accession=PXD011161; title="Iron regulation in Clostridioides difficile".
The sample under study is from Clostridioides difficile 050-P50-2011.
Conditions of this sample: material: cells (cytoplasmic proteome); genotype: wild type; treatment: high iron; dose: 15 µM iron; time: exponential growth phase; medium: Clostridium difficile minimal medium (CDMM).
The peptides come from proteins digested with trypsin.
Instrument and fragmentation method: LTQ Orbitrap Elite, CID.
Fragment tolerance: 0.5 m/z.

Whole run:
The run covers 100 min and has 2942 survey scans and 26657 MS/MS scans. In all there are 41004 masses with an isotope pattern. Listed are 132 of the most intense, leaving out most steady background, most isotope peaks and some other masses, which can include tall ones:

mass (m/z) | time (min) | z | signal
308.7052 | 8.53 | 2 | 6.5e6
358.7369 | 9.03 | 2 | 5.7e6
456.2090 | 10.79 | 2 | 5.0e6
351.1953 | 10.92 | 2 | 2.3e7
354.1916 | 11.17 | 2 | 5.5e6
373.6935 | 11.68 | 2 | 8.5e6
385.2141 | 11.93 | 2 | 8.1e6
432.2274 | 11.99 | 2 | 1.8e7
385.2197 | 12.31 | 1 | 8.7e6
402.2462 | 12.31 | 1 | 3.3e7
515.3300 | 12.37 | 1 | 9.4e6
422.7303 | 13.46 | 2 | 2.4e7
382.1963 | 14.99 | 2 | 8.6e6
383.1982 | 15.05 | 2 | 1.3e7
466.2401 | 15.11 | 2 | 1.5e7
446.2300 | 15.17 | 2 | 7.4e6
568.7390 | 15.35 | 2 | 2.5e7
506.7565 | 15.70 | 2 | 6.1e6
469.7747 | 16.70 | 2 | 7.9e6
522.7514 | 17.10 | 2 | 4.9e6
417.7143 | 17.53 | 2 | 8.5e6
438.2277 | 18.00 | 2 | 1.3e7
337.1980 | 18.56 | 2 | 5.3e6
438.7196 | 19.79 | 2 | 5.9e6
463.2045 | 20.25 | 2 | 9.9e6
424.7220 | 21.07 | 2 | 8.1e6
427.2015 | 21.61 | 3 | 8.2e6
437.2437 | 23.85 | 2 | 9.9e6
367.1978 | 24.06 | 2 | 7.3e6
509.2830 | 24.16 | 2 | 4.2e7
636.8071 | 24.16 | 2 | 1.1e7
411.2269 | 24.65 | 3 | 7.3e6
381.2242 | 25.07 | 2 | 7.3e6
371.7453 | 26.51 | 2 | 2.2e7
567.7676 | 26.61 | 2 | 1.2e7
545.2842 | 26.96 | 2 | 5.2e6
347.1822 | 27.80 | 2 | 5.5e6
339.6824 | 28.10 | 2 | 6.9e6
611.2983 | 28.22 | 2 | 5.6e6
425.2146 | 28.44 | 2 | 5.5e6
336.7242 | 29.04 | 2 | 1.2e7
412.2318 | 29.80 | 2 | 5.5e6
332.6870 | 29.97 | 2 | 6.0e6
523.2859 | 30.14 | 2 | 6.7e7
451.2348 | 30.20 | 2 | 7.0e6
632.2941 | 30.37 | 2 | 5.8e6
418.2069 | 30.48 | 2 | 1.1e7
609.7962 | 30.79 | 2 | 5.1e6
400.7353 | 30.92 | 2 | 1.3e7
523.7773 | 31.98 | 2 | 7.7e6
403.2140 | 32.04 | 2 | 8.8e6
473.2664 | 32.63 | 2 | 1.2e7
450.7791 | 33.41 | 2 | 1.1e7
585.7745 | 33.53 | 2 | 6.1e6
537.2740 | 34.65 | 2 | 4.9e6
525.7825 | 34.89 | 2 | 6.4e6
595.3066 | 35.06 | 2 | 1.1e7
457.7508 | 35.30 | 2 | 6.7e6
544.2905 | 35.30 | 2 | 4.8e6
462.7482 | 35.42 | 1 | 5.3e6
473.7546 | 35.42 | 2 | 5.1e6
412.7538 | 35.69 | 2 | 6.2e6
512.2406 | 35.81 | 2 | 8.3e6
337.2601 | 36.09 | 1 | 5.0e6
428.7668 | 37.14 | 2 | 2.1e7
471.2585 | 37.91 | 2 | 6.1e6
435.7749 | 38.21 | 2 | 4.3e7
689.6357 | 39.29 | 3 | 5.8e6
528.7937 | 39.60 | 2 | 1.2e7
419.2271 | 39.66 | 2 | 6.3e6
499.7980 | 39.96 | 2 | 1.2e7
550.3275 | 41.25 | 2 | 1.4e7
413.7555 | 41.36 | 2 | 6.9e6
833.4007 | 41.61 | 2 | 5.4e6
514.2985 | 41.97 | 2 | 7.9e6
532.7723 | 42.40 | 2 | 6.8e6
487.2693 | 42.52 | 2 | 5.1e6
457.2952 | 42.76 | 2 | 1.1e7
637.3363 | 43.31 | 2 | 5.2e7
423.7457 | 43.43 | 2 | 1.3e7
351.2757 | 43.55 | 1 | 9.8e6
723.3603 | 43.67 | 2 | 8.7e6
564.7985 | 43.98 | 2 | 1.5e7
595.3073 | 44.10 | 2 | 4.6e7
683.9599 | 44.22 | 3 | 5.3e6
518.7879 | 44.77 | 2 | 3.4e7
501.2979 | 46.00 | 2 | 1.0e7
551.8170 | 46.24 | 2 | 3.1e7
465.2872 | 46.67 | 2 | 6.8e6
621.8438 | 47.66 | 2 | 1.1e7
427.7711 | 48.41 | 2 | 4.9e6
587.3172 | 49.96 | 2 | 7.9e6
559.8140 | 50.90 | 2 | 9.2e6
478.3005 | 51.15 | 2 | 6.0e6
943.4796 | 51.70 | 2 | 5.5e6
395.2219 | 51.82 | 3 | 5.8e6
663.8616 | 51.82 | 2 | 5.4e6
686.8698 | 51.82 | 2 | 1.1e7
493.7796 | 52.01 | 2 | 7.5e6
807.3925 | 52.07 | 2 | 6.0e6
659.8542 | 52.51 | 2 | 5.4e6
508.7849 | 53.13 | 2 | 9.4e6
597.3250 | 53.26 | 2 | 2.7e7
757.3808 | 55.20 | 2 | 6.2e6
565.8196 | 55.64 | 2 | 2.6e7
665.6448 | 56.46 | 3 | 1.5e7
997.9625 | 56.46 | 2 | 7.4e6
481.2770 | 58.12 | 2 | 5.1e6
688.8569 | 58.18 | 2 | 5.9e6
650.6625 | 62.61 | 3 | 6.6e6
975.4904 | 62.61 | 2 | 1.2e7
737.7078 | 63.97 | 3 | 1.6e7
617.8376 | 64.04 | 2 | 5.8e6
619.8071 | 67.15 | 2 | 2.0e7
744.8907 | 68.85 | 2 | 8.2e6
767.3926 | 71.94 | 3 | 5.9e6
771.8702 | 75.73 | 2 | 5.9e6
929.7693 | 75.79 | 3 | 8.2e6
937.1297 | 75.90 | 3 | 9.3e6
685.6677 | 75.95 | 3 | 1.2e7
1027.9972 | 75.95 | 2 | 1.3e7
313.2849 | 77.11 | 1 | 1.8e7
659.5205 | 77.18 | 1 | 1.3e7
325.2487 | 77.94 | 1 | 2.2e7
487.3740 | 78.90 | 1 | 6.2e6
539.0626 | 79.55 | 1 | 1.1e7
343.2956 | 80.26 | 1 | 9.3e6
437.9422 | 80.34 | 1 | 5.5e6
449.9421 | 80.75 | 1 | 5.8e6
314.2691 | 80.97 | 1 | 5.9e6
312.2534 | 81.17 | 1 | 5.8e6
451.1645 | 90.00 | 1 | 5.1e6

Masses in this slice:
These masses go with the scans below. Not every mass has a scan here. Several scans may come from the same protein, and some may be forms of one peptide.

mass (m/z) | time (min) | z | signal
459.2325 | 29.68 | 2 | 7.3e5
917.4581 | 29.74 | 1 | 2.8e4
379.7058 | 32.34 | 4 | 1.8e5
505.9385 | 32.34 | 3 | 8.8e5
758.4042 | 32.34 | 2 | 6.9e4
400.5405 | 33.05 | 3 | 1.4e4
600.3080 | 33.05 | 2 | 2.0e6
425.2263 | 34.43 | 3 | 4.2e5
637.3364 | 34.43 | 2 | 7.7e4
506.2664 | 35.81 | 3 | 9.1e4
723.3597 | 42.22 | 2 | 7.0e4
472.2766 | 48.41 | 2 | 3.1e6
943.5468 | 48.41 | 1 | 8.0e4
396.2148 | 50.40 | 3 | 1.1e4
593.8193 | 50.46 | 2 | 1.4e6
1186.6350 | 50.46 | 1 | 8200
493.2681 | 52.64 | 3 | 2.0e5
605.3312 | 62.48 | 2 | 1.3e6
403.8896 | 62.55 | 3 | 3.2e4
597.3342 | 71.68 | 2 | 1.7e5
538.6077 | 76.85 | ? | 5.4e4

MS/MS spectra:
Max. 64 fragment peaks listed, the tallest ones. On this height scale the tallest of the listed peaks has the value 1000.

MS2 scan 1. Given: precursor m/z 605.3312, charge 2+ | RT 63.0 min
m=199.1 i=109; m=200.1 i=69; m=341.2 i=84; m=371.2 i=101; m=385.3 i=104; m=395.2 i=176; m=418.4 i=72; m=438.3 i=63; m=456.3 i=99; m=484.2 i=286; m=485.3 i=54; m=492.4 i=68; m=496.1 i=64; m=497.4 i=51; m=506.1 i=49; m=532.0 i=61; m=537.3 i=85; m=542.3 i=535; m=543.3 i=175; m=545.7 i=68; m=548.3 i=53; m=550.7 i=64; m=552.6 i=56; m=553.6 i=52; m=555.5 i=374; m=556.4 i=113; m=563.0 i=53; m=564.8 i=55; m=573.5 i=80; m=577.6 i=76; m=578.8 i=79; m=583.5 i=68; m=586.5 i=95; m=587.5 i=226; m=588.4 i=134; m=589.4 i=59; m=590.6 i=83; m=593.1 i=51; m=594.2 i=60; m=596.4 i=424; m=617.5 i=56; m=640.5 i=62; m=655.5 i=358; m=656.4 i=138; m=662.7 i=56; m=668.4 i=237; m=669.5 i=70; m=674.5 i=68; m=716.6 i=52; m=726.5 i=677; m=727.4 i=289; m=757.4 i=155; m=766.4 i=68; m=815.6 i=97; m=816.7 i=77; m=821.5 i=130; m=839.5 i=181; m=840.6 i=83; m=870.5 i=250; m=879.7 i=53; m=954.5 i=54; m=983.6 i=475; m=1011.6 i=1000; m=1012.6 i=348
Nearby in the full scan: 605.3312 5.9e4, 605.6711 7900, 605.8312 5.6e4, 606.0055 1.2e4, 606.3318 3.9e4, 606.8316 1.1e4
Peptide call: VVGDLAIFM(ox)TK
ID confidence: 99%
Source protein: Pyruvate carboxylase (pycA, Q18CA4)
Matched peaks: 199.1 -> b2, 371.2 -> b4, 395.2 -> y3, 456.3 -> a5, 484.2 -> b5, 485.3 -> b5 iso1, 537.3 -> b6-H2O, 542.3 -> y4, 543.3 -> y4 iso1, 555.5 -> b6, 556.4 -> b6 iso1, 596.4 -> p-H2O^2, 640.5 -> a7, 655.5 -> y5, 656.4 -> y5 iso1, 668.4 -> b7, 669.5 -> b7 iso1, 726.5 -> y6, 727.4 -> y6 iso1, 815.6 -> b8, 821.5 -> y7-H2O, 839.5 -> y7, 840.6 -> y7 iso1, 954.5 -> y8, 1011.6 -> y9, 1012.6 -> y9 iso1

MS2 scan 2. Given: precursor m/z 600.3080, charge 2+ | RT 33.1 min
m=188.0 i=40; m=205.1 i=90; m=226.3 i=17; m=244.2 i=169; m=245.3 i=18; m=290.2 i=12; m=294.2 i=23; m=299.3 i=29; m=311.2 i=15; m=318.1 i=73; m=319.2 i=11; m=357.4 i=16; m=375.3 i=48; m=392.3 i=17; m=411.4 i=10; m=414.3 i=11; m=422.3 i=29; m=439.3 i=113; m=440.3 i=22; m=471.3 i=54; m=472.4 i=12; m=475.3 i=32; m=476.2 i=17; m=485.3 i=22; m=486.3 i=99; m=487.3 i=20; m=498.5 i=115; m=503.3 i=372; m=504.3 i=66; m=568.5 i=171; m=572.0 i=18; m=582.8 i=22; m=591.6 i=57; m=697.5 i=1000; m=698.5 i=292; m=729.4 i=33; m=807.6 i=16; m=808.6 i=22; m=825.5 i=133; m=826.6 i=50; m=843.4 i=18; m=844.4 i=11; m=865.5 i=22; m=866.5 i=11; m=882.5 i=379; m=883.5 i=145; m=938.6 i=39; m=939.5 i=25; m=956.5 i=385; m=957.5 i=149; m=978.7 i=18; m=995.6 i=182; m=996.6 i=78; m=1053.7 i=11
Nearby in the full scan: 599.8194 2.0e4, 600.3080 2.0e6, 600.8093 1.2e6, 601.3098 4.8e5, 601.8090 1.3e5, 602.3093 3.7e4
Peptide call: GM(ox)IGQPEGGIPK
ID confidence: 99%
Source protein: Pyruvate carboxylase (pycA, Q18CA4)
Matched peaks: 205.1 -> b2, 244.2 -> y2, 318.1 -> b3, 375.3 -> b4, 414.3 -> y4, 471.3 -> y5, 472.4 -> y5 iso1, 475.3 -> a5, 485.3 -> b5-H2O, 486.3 -> b5-NH3, 487.3 -> b5-NH3 iso1, 498.5 -> y10^2, 503.3 -> b5, 504.3 -> b5 iso1, 591.6 -> p-H2O^2, 697.5 -> y7, 698.5 -> y7 iso1, 729.4 -> b7, 808.6 -> y8-NH3, 825.5 -> y8, 826.6 -> y8 iso1, 843.4 -> b9, 844.4 -> b9 iso1, 865.5 -> y9-NH3, 866.5 -> y9-NH3 iso1, 882.5 -> y9, 883.5 -> y9 iso1, 938.6 -> b10-H2O, 956.5 -> b10, 957.5 -> b10 iso1, 995.6 -> y10, 996.6 -> y10 iso1

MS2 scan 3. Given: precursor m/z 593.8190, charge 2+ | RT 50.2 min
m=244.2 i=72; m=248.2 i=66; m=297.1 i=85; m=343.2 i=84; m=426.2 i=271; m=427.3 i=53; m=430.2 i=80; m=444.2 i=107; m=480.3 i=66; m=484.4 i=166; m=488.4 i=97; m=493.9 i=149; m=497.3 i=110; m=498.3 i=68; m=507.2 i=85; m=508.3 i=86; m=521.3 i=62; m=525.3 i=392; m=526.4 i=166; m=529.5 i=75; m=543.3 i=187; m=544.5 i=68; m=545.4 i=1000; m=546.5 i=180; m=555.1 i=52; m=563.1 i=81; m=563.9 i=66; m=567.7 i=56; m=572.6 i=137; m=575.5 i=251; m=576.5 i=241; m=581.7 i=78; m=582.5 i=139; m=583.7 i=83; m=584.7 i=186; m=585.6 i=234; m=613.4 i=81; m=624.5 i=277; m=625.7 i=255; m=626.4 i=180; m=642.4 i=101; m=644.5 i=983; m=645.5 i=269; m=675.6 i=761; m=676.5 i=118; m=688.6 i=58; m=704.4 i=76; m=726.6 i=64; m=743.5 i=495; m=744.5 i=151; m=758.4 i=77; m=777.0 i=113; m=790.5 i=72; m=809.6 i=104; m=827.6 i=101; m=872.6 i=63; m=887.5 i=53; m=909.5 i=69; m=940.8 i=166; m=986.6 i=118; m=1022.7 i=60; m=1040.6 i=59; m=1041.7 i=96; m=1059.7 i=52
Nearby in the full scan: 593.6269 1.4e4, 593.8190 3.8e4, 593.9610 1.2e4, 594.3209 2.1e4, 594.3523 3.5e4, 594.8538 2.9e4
Peptide call: EANEVVGDIIK
ID confidence: 99%
Source protein: Pyruvate carboxylase (pycA, Q18CA4)
Matched peaks: 297.1 -> b3-H2O, 426.2 -> b4-H2O, 444.2 -> b4, 488.4 -> y4, 493.9 -> y9^2, 525.3 -> b5-H2O, 526.4 -> b5-H2O iso1, 529.5 -> y10^2, 543.3 -> b5, 544.5 -> b5 iso1, 545.4 -> y5, 546.5 -> y5 iso1, 624.5 -> b6-H2O, 642.4 -> b6, 644.5 -> y6, 645.5 -> y6 iso1, 726.6 -> y7-NH3, 743.5 -> y7, 744.5 -> y7 iso1, 872.6 -> y8, 909.5 -> b9-H2O, 986.6 -> y9, 1022.7 -> b10-H2O

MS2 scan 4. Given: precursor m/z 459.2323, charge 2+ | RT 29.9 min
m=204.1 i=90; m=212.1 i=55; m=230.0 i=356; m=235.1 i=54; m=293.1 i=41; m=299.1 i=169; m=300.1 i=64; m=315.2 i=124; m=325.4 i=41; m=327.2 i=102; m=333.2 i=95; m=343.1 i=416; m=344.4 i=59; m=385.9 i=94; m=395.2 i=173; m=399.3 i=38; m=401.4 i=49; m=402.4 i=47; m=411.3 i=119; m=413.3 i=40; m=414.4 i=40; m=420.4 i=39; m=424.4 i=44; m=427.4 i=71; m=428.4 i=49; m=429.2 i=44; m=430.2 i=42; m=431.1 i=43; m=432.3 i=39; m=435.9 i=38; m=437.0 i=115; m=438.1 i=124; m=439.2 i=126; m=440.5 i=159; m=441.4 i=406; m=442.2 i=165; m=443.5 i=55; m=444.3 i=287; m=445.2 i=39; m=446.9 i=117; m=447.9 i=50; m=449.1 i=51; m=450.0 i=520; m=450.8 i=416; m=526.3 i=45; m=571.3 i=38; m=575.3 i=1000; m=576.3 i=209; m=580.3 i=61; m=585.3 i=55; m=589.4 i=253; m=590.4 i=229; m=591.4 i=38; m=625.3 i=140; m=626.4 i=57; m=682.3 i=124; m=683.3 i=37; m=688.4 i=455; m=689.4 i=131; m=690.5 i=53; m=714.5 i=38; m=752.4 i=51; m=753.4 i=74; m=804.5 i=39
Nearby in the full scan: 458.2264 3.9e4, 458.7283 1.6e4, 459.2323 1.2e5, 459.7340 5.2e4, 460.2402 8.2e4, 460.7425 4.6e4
Peptide call: DNIIEEGK
ID confidence: 99%
Source protein: Pyruvate carboxylase (pycA, Q18CA4)
Matched peaks: 204.1 -> y2, 212.1 -> b2-H2O, 230.0 -> b2, 315.2 -> a3 or y3-H2O, 333.2 -> y3, 343.1 -> b3, 438.1 -> b4-H2O, 439.2 -> b4-NH3, 450.0 -> p-H2O^2, 575.3 -> y5, 576.3 -> y5 iso1, 585.3 -> b5, 688.4 -> y6, 689.4 -> y6 iso1, 714.5 -> b6, 753.4 -> b7-H2O

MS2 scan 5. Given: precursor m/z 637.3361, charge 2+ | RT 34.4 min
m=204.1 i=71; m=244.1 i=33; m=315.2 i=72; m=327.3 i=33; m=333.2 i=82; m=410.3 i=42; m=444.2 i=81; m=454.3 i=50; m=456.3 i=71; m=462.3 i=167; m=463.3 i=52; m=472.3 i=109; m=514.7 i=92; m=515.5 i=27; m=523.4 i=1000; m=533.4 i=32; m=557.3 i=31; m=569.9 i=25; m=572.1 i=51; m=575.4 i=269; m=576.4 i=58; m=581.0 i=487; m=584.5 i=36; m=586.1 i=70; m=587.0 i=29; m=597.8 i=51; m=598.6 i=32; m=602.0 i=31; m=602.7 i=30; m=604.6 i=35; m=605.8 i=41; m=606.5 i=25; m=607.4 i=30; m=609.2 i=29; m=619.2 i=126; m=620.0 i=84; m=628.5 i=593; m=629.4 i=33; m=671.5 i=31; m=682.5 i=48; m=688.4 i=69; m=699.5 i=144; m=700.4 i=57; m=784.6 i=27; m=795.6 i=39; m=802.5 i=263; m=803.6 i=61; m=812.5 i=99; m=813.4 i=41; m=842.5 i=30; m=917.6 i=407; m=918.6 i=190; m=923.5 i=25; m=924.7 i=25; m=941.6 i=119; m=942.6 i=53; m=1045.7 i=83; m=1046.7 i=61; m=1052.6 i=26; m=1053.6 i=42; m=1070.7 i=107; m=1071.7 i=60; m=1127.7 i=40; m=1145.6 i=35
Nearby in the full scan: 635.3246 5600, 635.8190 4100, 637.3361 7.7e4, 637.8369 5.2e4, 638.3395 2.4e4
Relative to scan 4, this peptide measures about 356.21 Da heavier. The peaks in common include that scan's y2, y3, y5 and y6. Moved by the same mass: scan 4's b3 to 699.5 (b6 here), b5 to 941.6 (b8 here), b6 to 1070.7 (b9 here).
Peptide call: LDKDNIIEEGK
ID confidence: 99%
Source protein: Pyruvate carboxylase (pycA, Q18CA4)
Matched peaks: 204.1 -> y2, 315.2 -> y3-H2O, 333.2 -> y3, 444.2 -> y4-H2O or a4, 454.3 -> b4-H2O, 462.3 -> y4, 463.3 -> y4 iso1, 472.3 -> b4, 523.4 -> y9^2, 557.3 -> y5-H2O, 575.4 -> y5, 576.4 -> y5 iso1, 581.0 -> y10^2, 628.5 -> p-H2O^2, 682.5 -> b6-NH3, 688.4 -> y6, 699.5 -> b6, 700.4 -> b6 iso1, 795.6 -> b7-NH3, 802.5 -> y7, 803.6 -> y7 iso1, 812.5 -> b7, 813.4 -> b7 iso1, 917.6 -> y8, 918.6 -> y8 iso1, 923.5 -> b8-H2O, 941.6 -> b8, 942.6 -> b8 iso1, 1045.7 -> y9, 1046.7 -> y9 iso1, 1052.6 -> b9-H2O, 1053.6 -> b9-NH3, 1070.7 -> b9, 1071.7 -> b9 iso1, 1127.7 -> b10

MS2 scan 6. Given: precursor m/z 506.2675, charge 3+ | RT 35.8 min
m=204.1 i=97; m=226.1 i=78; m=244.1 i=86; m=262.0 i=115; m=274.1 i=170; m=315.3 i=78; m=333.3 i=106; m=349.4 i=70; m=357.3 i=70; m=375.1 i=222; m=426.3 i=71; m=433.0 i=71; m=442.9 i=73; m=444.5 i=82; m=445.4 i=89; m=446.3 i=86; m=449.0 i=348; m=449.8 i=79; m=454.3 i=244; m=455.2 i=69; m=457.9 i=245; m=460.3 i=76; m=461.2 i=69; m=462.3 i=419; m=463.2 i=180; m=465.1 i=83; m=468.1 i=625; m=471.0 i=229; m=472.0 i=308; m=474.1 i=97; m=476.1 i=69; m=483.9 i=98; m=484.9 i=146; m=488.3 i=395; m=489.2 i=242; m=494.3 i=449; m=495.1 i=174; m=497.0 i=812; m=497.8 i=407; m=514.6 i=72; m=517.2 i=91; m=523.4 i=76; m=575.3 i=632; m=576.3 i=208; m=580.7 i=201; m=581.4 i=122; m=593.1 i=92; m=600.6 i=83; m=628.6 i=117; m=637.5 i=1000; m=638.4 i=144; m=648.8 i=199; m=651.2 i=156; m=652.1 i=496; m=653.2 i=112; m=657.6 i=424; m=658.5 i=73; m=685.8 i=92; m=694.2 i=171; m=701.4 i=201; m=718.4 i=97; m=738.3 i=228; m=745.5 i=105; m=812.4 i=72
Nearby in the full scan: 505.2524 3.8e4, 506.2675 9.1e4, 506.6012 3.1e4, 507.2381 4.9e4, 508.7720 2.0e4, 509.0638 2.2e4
Relative to scan 5, the neutral mass is about 243.12 Da heavier. Recurring here: that scan's y2, y3, y4, y5, y9^2 and y10^2.
Peptide call: N(deam)KLDKDNIIEEGK
ID confidence: 95%
Source protein: Pyruvate carboxylase (pycA, Q18CA4)
Matched peaks: 204.1 -> y2, 226.1 -> b2-H2O, 244.1 -> b2, 333.3 -> y3, 357.3 -> b3, 454.3 -> b4-H2O, 462.3 -> y4, 463.2 -> y4 iso1, 468.1 -> y12^3, 472.0 -> b8^2 or b4, 523.4 -> y9^2, 575.3 -> y5, 576.3 -> y5 iso1, 580.7 -> y10^2, 593.1 -> b10^2, 637.5 -> y11^2, 657.6 -> b11^2, 685.8 -> b12^2, 701.4 -> y12^2, 812.4 -> b7-NH3

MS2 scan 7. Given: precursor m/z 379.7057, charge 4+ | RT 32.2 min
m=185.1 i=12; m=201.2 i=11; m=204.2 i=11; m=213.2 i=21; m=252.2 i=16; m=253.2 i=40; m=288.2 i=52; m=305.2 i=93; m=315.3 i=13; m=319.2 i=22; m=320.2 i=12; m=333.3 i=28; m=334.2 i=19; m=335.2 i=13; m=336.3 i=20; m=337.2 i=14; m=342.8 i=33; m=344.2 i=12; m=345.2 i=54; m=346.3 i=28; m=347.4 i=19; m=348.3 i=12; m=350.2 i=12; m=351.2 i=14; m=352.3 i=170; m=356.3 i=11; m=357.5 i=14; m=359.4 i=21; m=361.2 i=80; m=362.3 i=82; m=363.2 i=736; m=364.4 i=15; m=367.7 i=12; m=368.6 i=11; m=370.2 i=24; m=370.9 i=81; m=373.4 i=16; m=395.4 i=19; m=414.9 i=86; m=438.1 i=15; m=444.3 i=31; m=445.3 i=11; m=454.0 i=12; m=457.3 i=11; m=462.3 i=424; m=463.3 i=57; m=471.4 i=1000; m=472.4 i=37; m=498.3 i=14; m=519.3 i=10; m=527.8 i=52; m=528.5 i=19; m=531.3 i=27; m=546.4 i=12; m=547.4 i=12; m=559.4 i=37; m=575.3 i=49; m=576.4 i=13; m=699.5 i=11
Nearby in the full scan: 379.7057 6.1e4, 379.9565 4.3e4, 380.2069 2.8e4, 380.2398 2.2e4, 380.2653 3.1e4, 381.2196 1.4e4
Relative to scan 6, the neutral mass is about 0.99 Da lighter. Recurring here: that scan's y3, y4 and y5.
Peptide call: NKLDKDNIIEEGK
ID confidence: 99%
Source protein: Pyruvate carboxylase (pycA, Q18CA4)
Matched peaks: 288.2 -> y5^2, 333.3 -> y3, 352.3 -> b9^3, 414.9 -> b7^2, 444.3 -> y4-H2O, 445.3 -> y4-H2O iso1, 462.3 -> y4, 463.3 -> y4 iso1, 471.4 -> b4 or b8^2, 527.8 -> b9^2, 575.3 -> y5, 576.4 -> y5 iso1

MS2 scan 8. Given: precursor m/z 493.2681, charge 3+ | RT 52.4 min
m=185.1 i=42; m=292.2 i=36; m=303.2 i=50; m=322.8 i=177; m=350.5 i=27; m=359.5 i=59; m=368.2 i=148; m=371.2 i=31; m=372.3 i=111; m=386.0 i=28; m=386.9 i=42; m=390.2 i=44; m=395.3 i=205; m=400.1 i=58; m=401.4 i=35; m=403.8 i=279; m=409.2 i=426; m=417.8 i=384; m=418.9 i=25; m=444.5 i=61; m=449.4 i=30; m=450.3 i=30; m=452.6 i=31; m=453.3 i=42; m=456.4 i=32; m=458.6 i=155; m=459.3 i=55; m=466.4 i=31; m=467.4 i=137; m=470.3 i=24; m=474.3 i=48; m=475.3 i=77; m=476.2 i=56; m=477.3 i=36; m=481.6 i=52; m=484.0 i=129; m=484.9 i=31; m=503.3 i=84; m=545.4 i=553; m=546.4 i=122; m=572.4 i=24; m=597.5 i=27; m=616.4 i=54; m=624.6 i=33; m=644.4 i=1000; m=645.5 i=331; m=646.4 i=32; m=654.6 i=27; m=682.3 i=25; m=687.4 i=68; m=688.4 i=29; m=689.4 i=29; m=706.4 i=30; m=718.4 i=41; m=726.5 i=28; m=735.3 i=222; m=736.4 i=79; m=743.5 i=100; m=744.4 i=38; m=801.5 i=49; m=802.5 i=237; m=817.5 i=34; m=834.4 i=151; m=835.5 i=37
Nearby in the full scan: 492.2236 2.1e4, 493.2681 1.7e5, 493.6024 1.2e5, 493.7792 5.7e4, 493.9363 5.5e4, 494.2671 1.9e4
Compared with scan 3, the neutral mass is about 291.16 Da heavier. Recurring here: scan 3's y5, y6 and y7. Moved by the same mass: scan 3's b4 to 735.3 (b6 here), b5 to 834.4 (b7 here).
Peptide call: YKEANEVVGDIIK
ID confidence: 90%
Source protein: Pyruvate carboxylase (pycA, Q18CA4)
Matched peaks: 292.2 -> b2, 322.8 -> y6^2, 368.2 -> b6^2, 372.3 -> y7^2, 417.8 -> b7^2, 467.4 -> b8^2, 470.3 -> y4-H2O, 474.3 -> b4-H2O, 475.3 -> b4-NH3, 545.4 -> y5, 546.4 -> y5 iso1, 644.4 -> y6, 645.5 -> y6 iso1, 735.3 -> b6, 736.4 -> b6 iso1, 743.5 -> y7, 744.4 -> y7 iso1, 834.4 -> b7, 835.5 -> b7 iso1

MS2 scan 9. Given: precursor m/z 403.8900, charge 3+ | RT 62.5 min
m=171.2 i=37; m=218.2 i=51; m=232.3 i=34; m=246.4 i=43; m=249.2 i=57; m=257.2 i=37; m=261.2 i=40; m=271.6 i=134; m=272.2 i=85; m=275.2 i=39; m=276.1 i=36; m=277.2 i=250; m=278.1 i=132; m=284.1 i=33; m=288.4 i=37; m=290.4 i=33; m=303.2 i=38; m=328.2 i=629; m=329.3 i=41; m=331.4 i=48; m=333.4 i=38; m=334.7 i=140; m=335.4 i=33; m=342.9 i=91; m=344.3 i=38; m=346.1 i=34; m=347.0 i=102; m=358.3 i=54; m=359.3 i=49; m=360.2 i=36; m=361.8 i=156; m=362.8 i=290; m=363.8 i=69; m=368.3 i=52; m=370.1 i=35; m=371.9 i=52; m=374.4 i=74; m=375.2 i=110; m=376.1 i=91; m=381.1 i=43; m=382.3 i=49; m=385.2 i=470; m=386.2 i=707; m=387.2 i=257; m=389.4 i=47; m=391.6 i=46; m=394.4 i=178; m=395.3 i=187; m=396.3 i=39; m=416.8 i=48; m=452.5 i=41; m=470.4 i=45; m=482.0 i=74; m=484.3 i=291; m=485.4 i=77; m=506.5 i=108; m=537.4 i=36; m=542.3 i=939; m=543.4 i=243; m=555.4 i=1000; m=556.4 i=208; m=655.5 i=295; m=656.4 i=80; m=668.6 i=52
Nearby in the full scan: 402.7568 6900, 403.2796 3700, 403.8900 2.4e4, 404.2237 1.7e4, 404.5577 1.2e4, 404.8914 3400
Same neutral mass as scan 1, at another charge. Recurring here: that scan's b5, b6, y3, y4 and y5.
Peptide call: VVGDLAIFM(ox)TK
ID confidence: 99%
Source protein: Pyruvate carboxylase (pycA, Q18CA4)
Matched peaks: 171.2 -> a2, 328.2 -> y5^2, 334.7 -> b7^2, 395.3 -> y3, 396.3 -> y3 iso1, 484.3 -> b5, 485.4 -> b5 iso1, 506.5 -> y9^2, 542.3 -> y4, 543.4 -> y4 iso1, 555.4 -> b6, 556.4 -> b6 iso1, 655.5 -> y5, 656.4 -> y5 iso1

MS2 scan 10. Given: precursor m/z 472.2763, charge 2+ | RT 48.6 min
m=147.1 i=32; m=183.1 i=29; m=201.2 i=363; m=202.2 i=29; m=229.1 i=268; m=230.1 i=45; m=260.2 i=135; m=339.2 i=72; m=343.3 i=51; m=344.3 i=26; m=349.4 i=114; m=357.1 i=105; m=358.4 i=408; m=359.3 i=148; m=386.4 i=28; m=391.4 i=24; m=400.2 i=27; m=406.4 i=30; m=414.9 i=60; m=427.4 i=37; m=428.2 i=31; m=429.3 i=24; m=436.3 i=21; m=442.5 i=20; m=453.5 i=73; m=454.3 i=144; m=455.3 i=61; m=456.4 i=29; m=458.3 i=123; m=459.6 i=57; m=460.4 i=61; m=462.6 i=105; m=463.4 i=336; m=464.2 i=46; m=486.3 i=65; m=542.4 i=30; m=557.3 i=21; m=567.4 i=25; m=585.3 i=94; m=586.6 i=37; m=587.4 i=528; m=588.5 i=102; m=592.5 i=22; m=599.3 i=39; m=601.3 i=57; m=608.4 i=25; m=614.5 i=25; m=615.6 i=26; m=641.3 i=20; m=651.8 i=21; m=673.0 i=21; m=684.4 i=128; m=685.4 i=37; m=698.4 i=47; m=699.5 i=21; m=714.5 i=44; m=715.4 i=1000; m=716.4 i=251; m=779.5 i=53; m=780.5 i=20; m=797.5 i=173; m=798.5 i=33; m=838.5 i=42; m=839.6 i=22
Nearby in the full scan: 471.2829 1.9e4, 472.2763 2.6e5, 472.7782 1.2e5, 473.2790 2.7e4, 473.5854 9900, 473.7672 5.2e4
Peptide call: DLQEVVLK
ID confidence: 99%
Source protein: Pyruvate carboxylase (pycA, Q18CA4)
Matched peaks: 147.1 -> y1, 201.2 -> a2, 229.1 -> b2, 260.2 -> y2, 339.2 -> b3-H2O, 349.4 -> y6-H2O^2, 357.1 -> b3, 358.4 -> y6^2, 458.3 -> y4, 463.4 -> p-H2O^2, 486.3 -> b4, 557.3 -> a5, 567.4 -> b5-H2O, 585.3 -> b5, 587.4 -> y5, 588.5 -> y5 iso1, 684.4 -> b6, 685.4 -> b6 iso1, 698.4 -> y6-NH3, 699.5 -> y6-NH3 iso1, 715.4 -> y6, 716.4 -> y6 iso1, 779.5 -> b7-H2O, 797.5 -> b7, 798.5 -> b7 iso1

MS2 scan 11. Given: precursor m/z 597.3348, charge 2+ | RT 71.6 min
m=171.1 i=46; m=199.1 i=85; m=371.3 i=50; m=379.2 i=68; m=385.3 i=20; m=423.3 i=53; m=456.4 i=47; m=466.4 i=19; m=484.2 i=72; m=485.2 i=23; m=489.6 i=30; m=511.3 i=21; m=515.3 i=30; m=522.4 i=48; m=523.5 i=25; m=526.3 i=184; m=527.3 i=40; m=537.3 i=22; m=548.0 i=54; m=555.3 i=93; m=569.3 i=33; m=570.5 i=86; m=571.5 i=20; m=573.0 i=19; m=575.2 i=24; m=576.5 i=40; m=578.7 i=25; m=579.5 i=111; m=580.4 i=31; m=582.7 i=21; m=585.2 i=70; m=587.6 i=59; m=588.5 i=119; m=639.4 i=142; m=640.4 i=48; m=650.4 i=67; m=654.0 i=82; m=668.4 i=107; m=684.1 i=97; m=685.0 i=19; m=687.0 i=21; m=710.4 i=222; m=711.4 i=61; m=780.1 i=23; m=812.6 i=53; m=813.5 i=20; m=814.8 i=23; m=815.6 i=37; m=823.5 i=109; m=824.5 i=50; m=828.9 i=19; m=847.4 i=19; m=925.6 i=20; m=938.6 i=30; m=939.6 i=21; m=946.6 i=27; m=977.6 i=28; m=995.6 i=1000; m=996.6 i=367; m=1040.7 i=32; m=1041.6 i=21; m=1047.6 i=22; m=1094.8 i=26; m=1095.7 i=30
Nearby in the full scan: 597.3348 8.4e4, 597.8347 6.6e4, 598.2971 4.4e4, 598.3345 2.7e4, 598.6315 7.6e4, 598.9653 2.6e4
Relative to scan 1, the neutral mass is about 15.99 Da lighter. The peaks in common include that scan's b2, b4, b5, b6, b7 and b8. Shifted by that mass: scan 1's y3 to 379.2, y4 to 526.3, y5 to 639.4, y6 to 710.4, y7 to 823.5.
Peptide call: VVGDLAIFMTK
ID confidence: 99%
Source protein: Pyruvate carboxylase (pycA, Q18CA4)
Matched peaks: 171.1 -> a2, 199.1 -> b2, 371.3 -> b4, 379.2 -> y3, 456.4 -> a5, 466.4 -> b5-H2O, 484.2 -> b5, 485.2 -> b5 iso1, 526.3 -> y4, 537.3 -> b6-H2O, 555.3 -> b6, 588.5 -> p-H2O^2, 639.4 -> y5, 650.4 -> b7-H2O, 668.4 -> b7, 710.4 -> y6, 711.4 -> y6 iso1, 815.6 -> b8, 823.5 -> y7, 824.5 -> y7 iso1, 938.6 -> y8, 939.6 -> y8 iso1, 946.6 -> b9, 977.6 -> y9-H2O, 995.6 -> y9, 996.6 -> y9 iso1, 1047.6 -> b10

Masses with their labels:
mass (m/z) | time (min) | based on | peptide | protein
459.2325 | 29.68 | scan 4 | DNIIEEGK | pycA
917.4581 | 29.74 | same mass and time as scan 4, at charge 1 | DNIIEEGK | pycA
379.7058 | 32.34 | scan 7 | NKLDKDNIIEEGK | pycA
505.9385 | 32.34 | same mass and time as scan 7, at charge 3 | NKLDKDNIIEEGK | pycA
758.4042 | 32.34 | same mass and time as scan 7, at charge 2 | NKLDKDNIIEEGK | pycA
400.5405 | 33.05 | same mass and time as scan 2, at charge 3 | GM(ox)IGQPEGGIPK | pycA
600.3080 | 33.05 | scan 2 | GM(ox)IGQPEGGIPK | pycA
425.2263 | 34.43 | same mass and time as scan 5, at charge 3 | LDKDNIIEEGK | pycA
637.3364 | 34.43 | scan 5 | LDKDNIIEEGK | pycA
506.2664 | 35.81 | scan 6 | N(deam)KLDKDNIIEEGK | pycA
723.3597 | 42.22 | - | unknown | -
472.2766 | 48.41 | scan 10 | DLQEVVLK | pycA
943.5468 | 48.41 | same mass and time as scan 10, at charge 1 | DLQEVVLK | pycA
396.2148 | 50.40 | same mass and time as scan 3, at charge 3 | EANEVVGDIIK | pycA
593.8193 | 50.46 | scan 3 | EANEVVGDIIK | pycA
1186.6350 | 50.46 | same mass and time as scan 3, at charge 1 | EANEVVGDIIK | pycA
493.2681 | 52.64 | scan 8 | YKEANEVVGDIIK | pycA
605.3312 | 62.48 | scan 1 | VVGDLAIFM(ox)TK | pycA
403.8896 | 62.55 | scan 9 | VVGDLAIFM(ox)TK | pycA
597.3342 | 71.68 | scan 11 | VVGDLAIFMTK | pycA
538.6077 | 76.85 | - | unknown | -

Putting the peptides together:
- Scans 1, 2, 3, 4, 5, 6, 7, 8, 9, 10 and 11: 8 peptides of Pyruvate carboxylase (pycA, Q18CA4). These scans cover residues 859-871, 878-901 and 915-934 of its 1143 residues.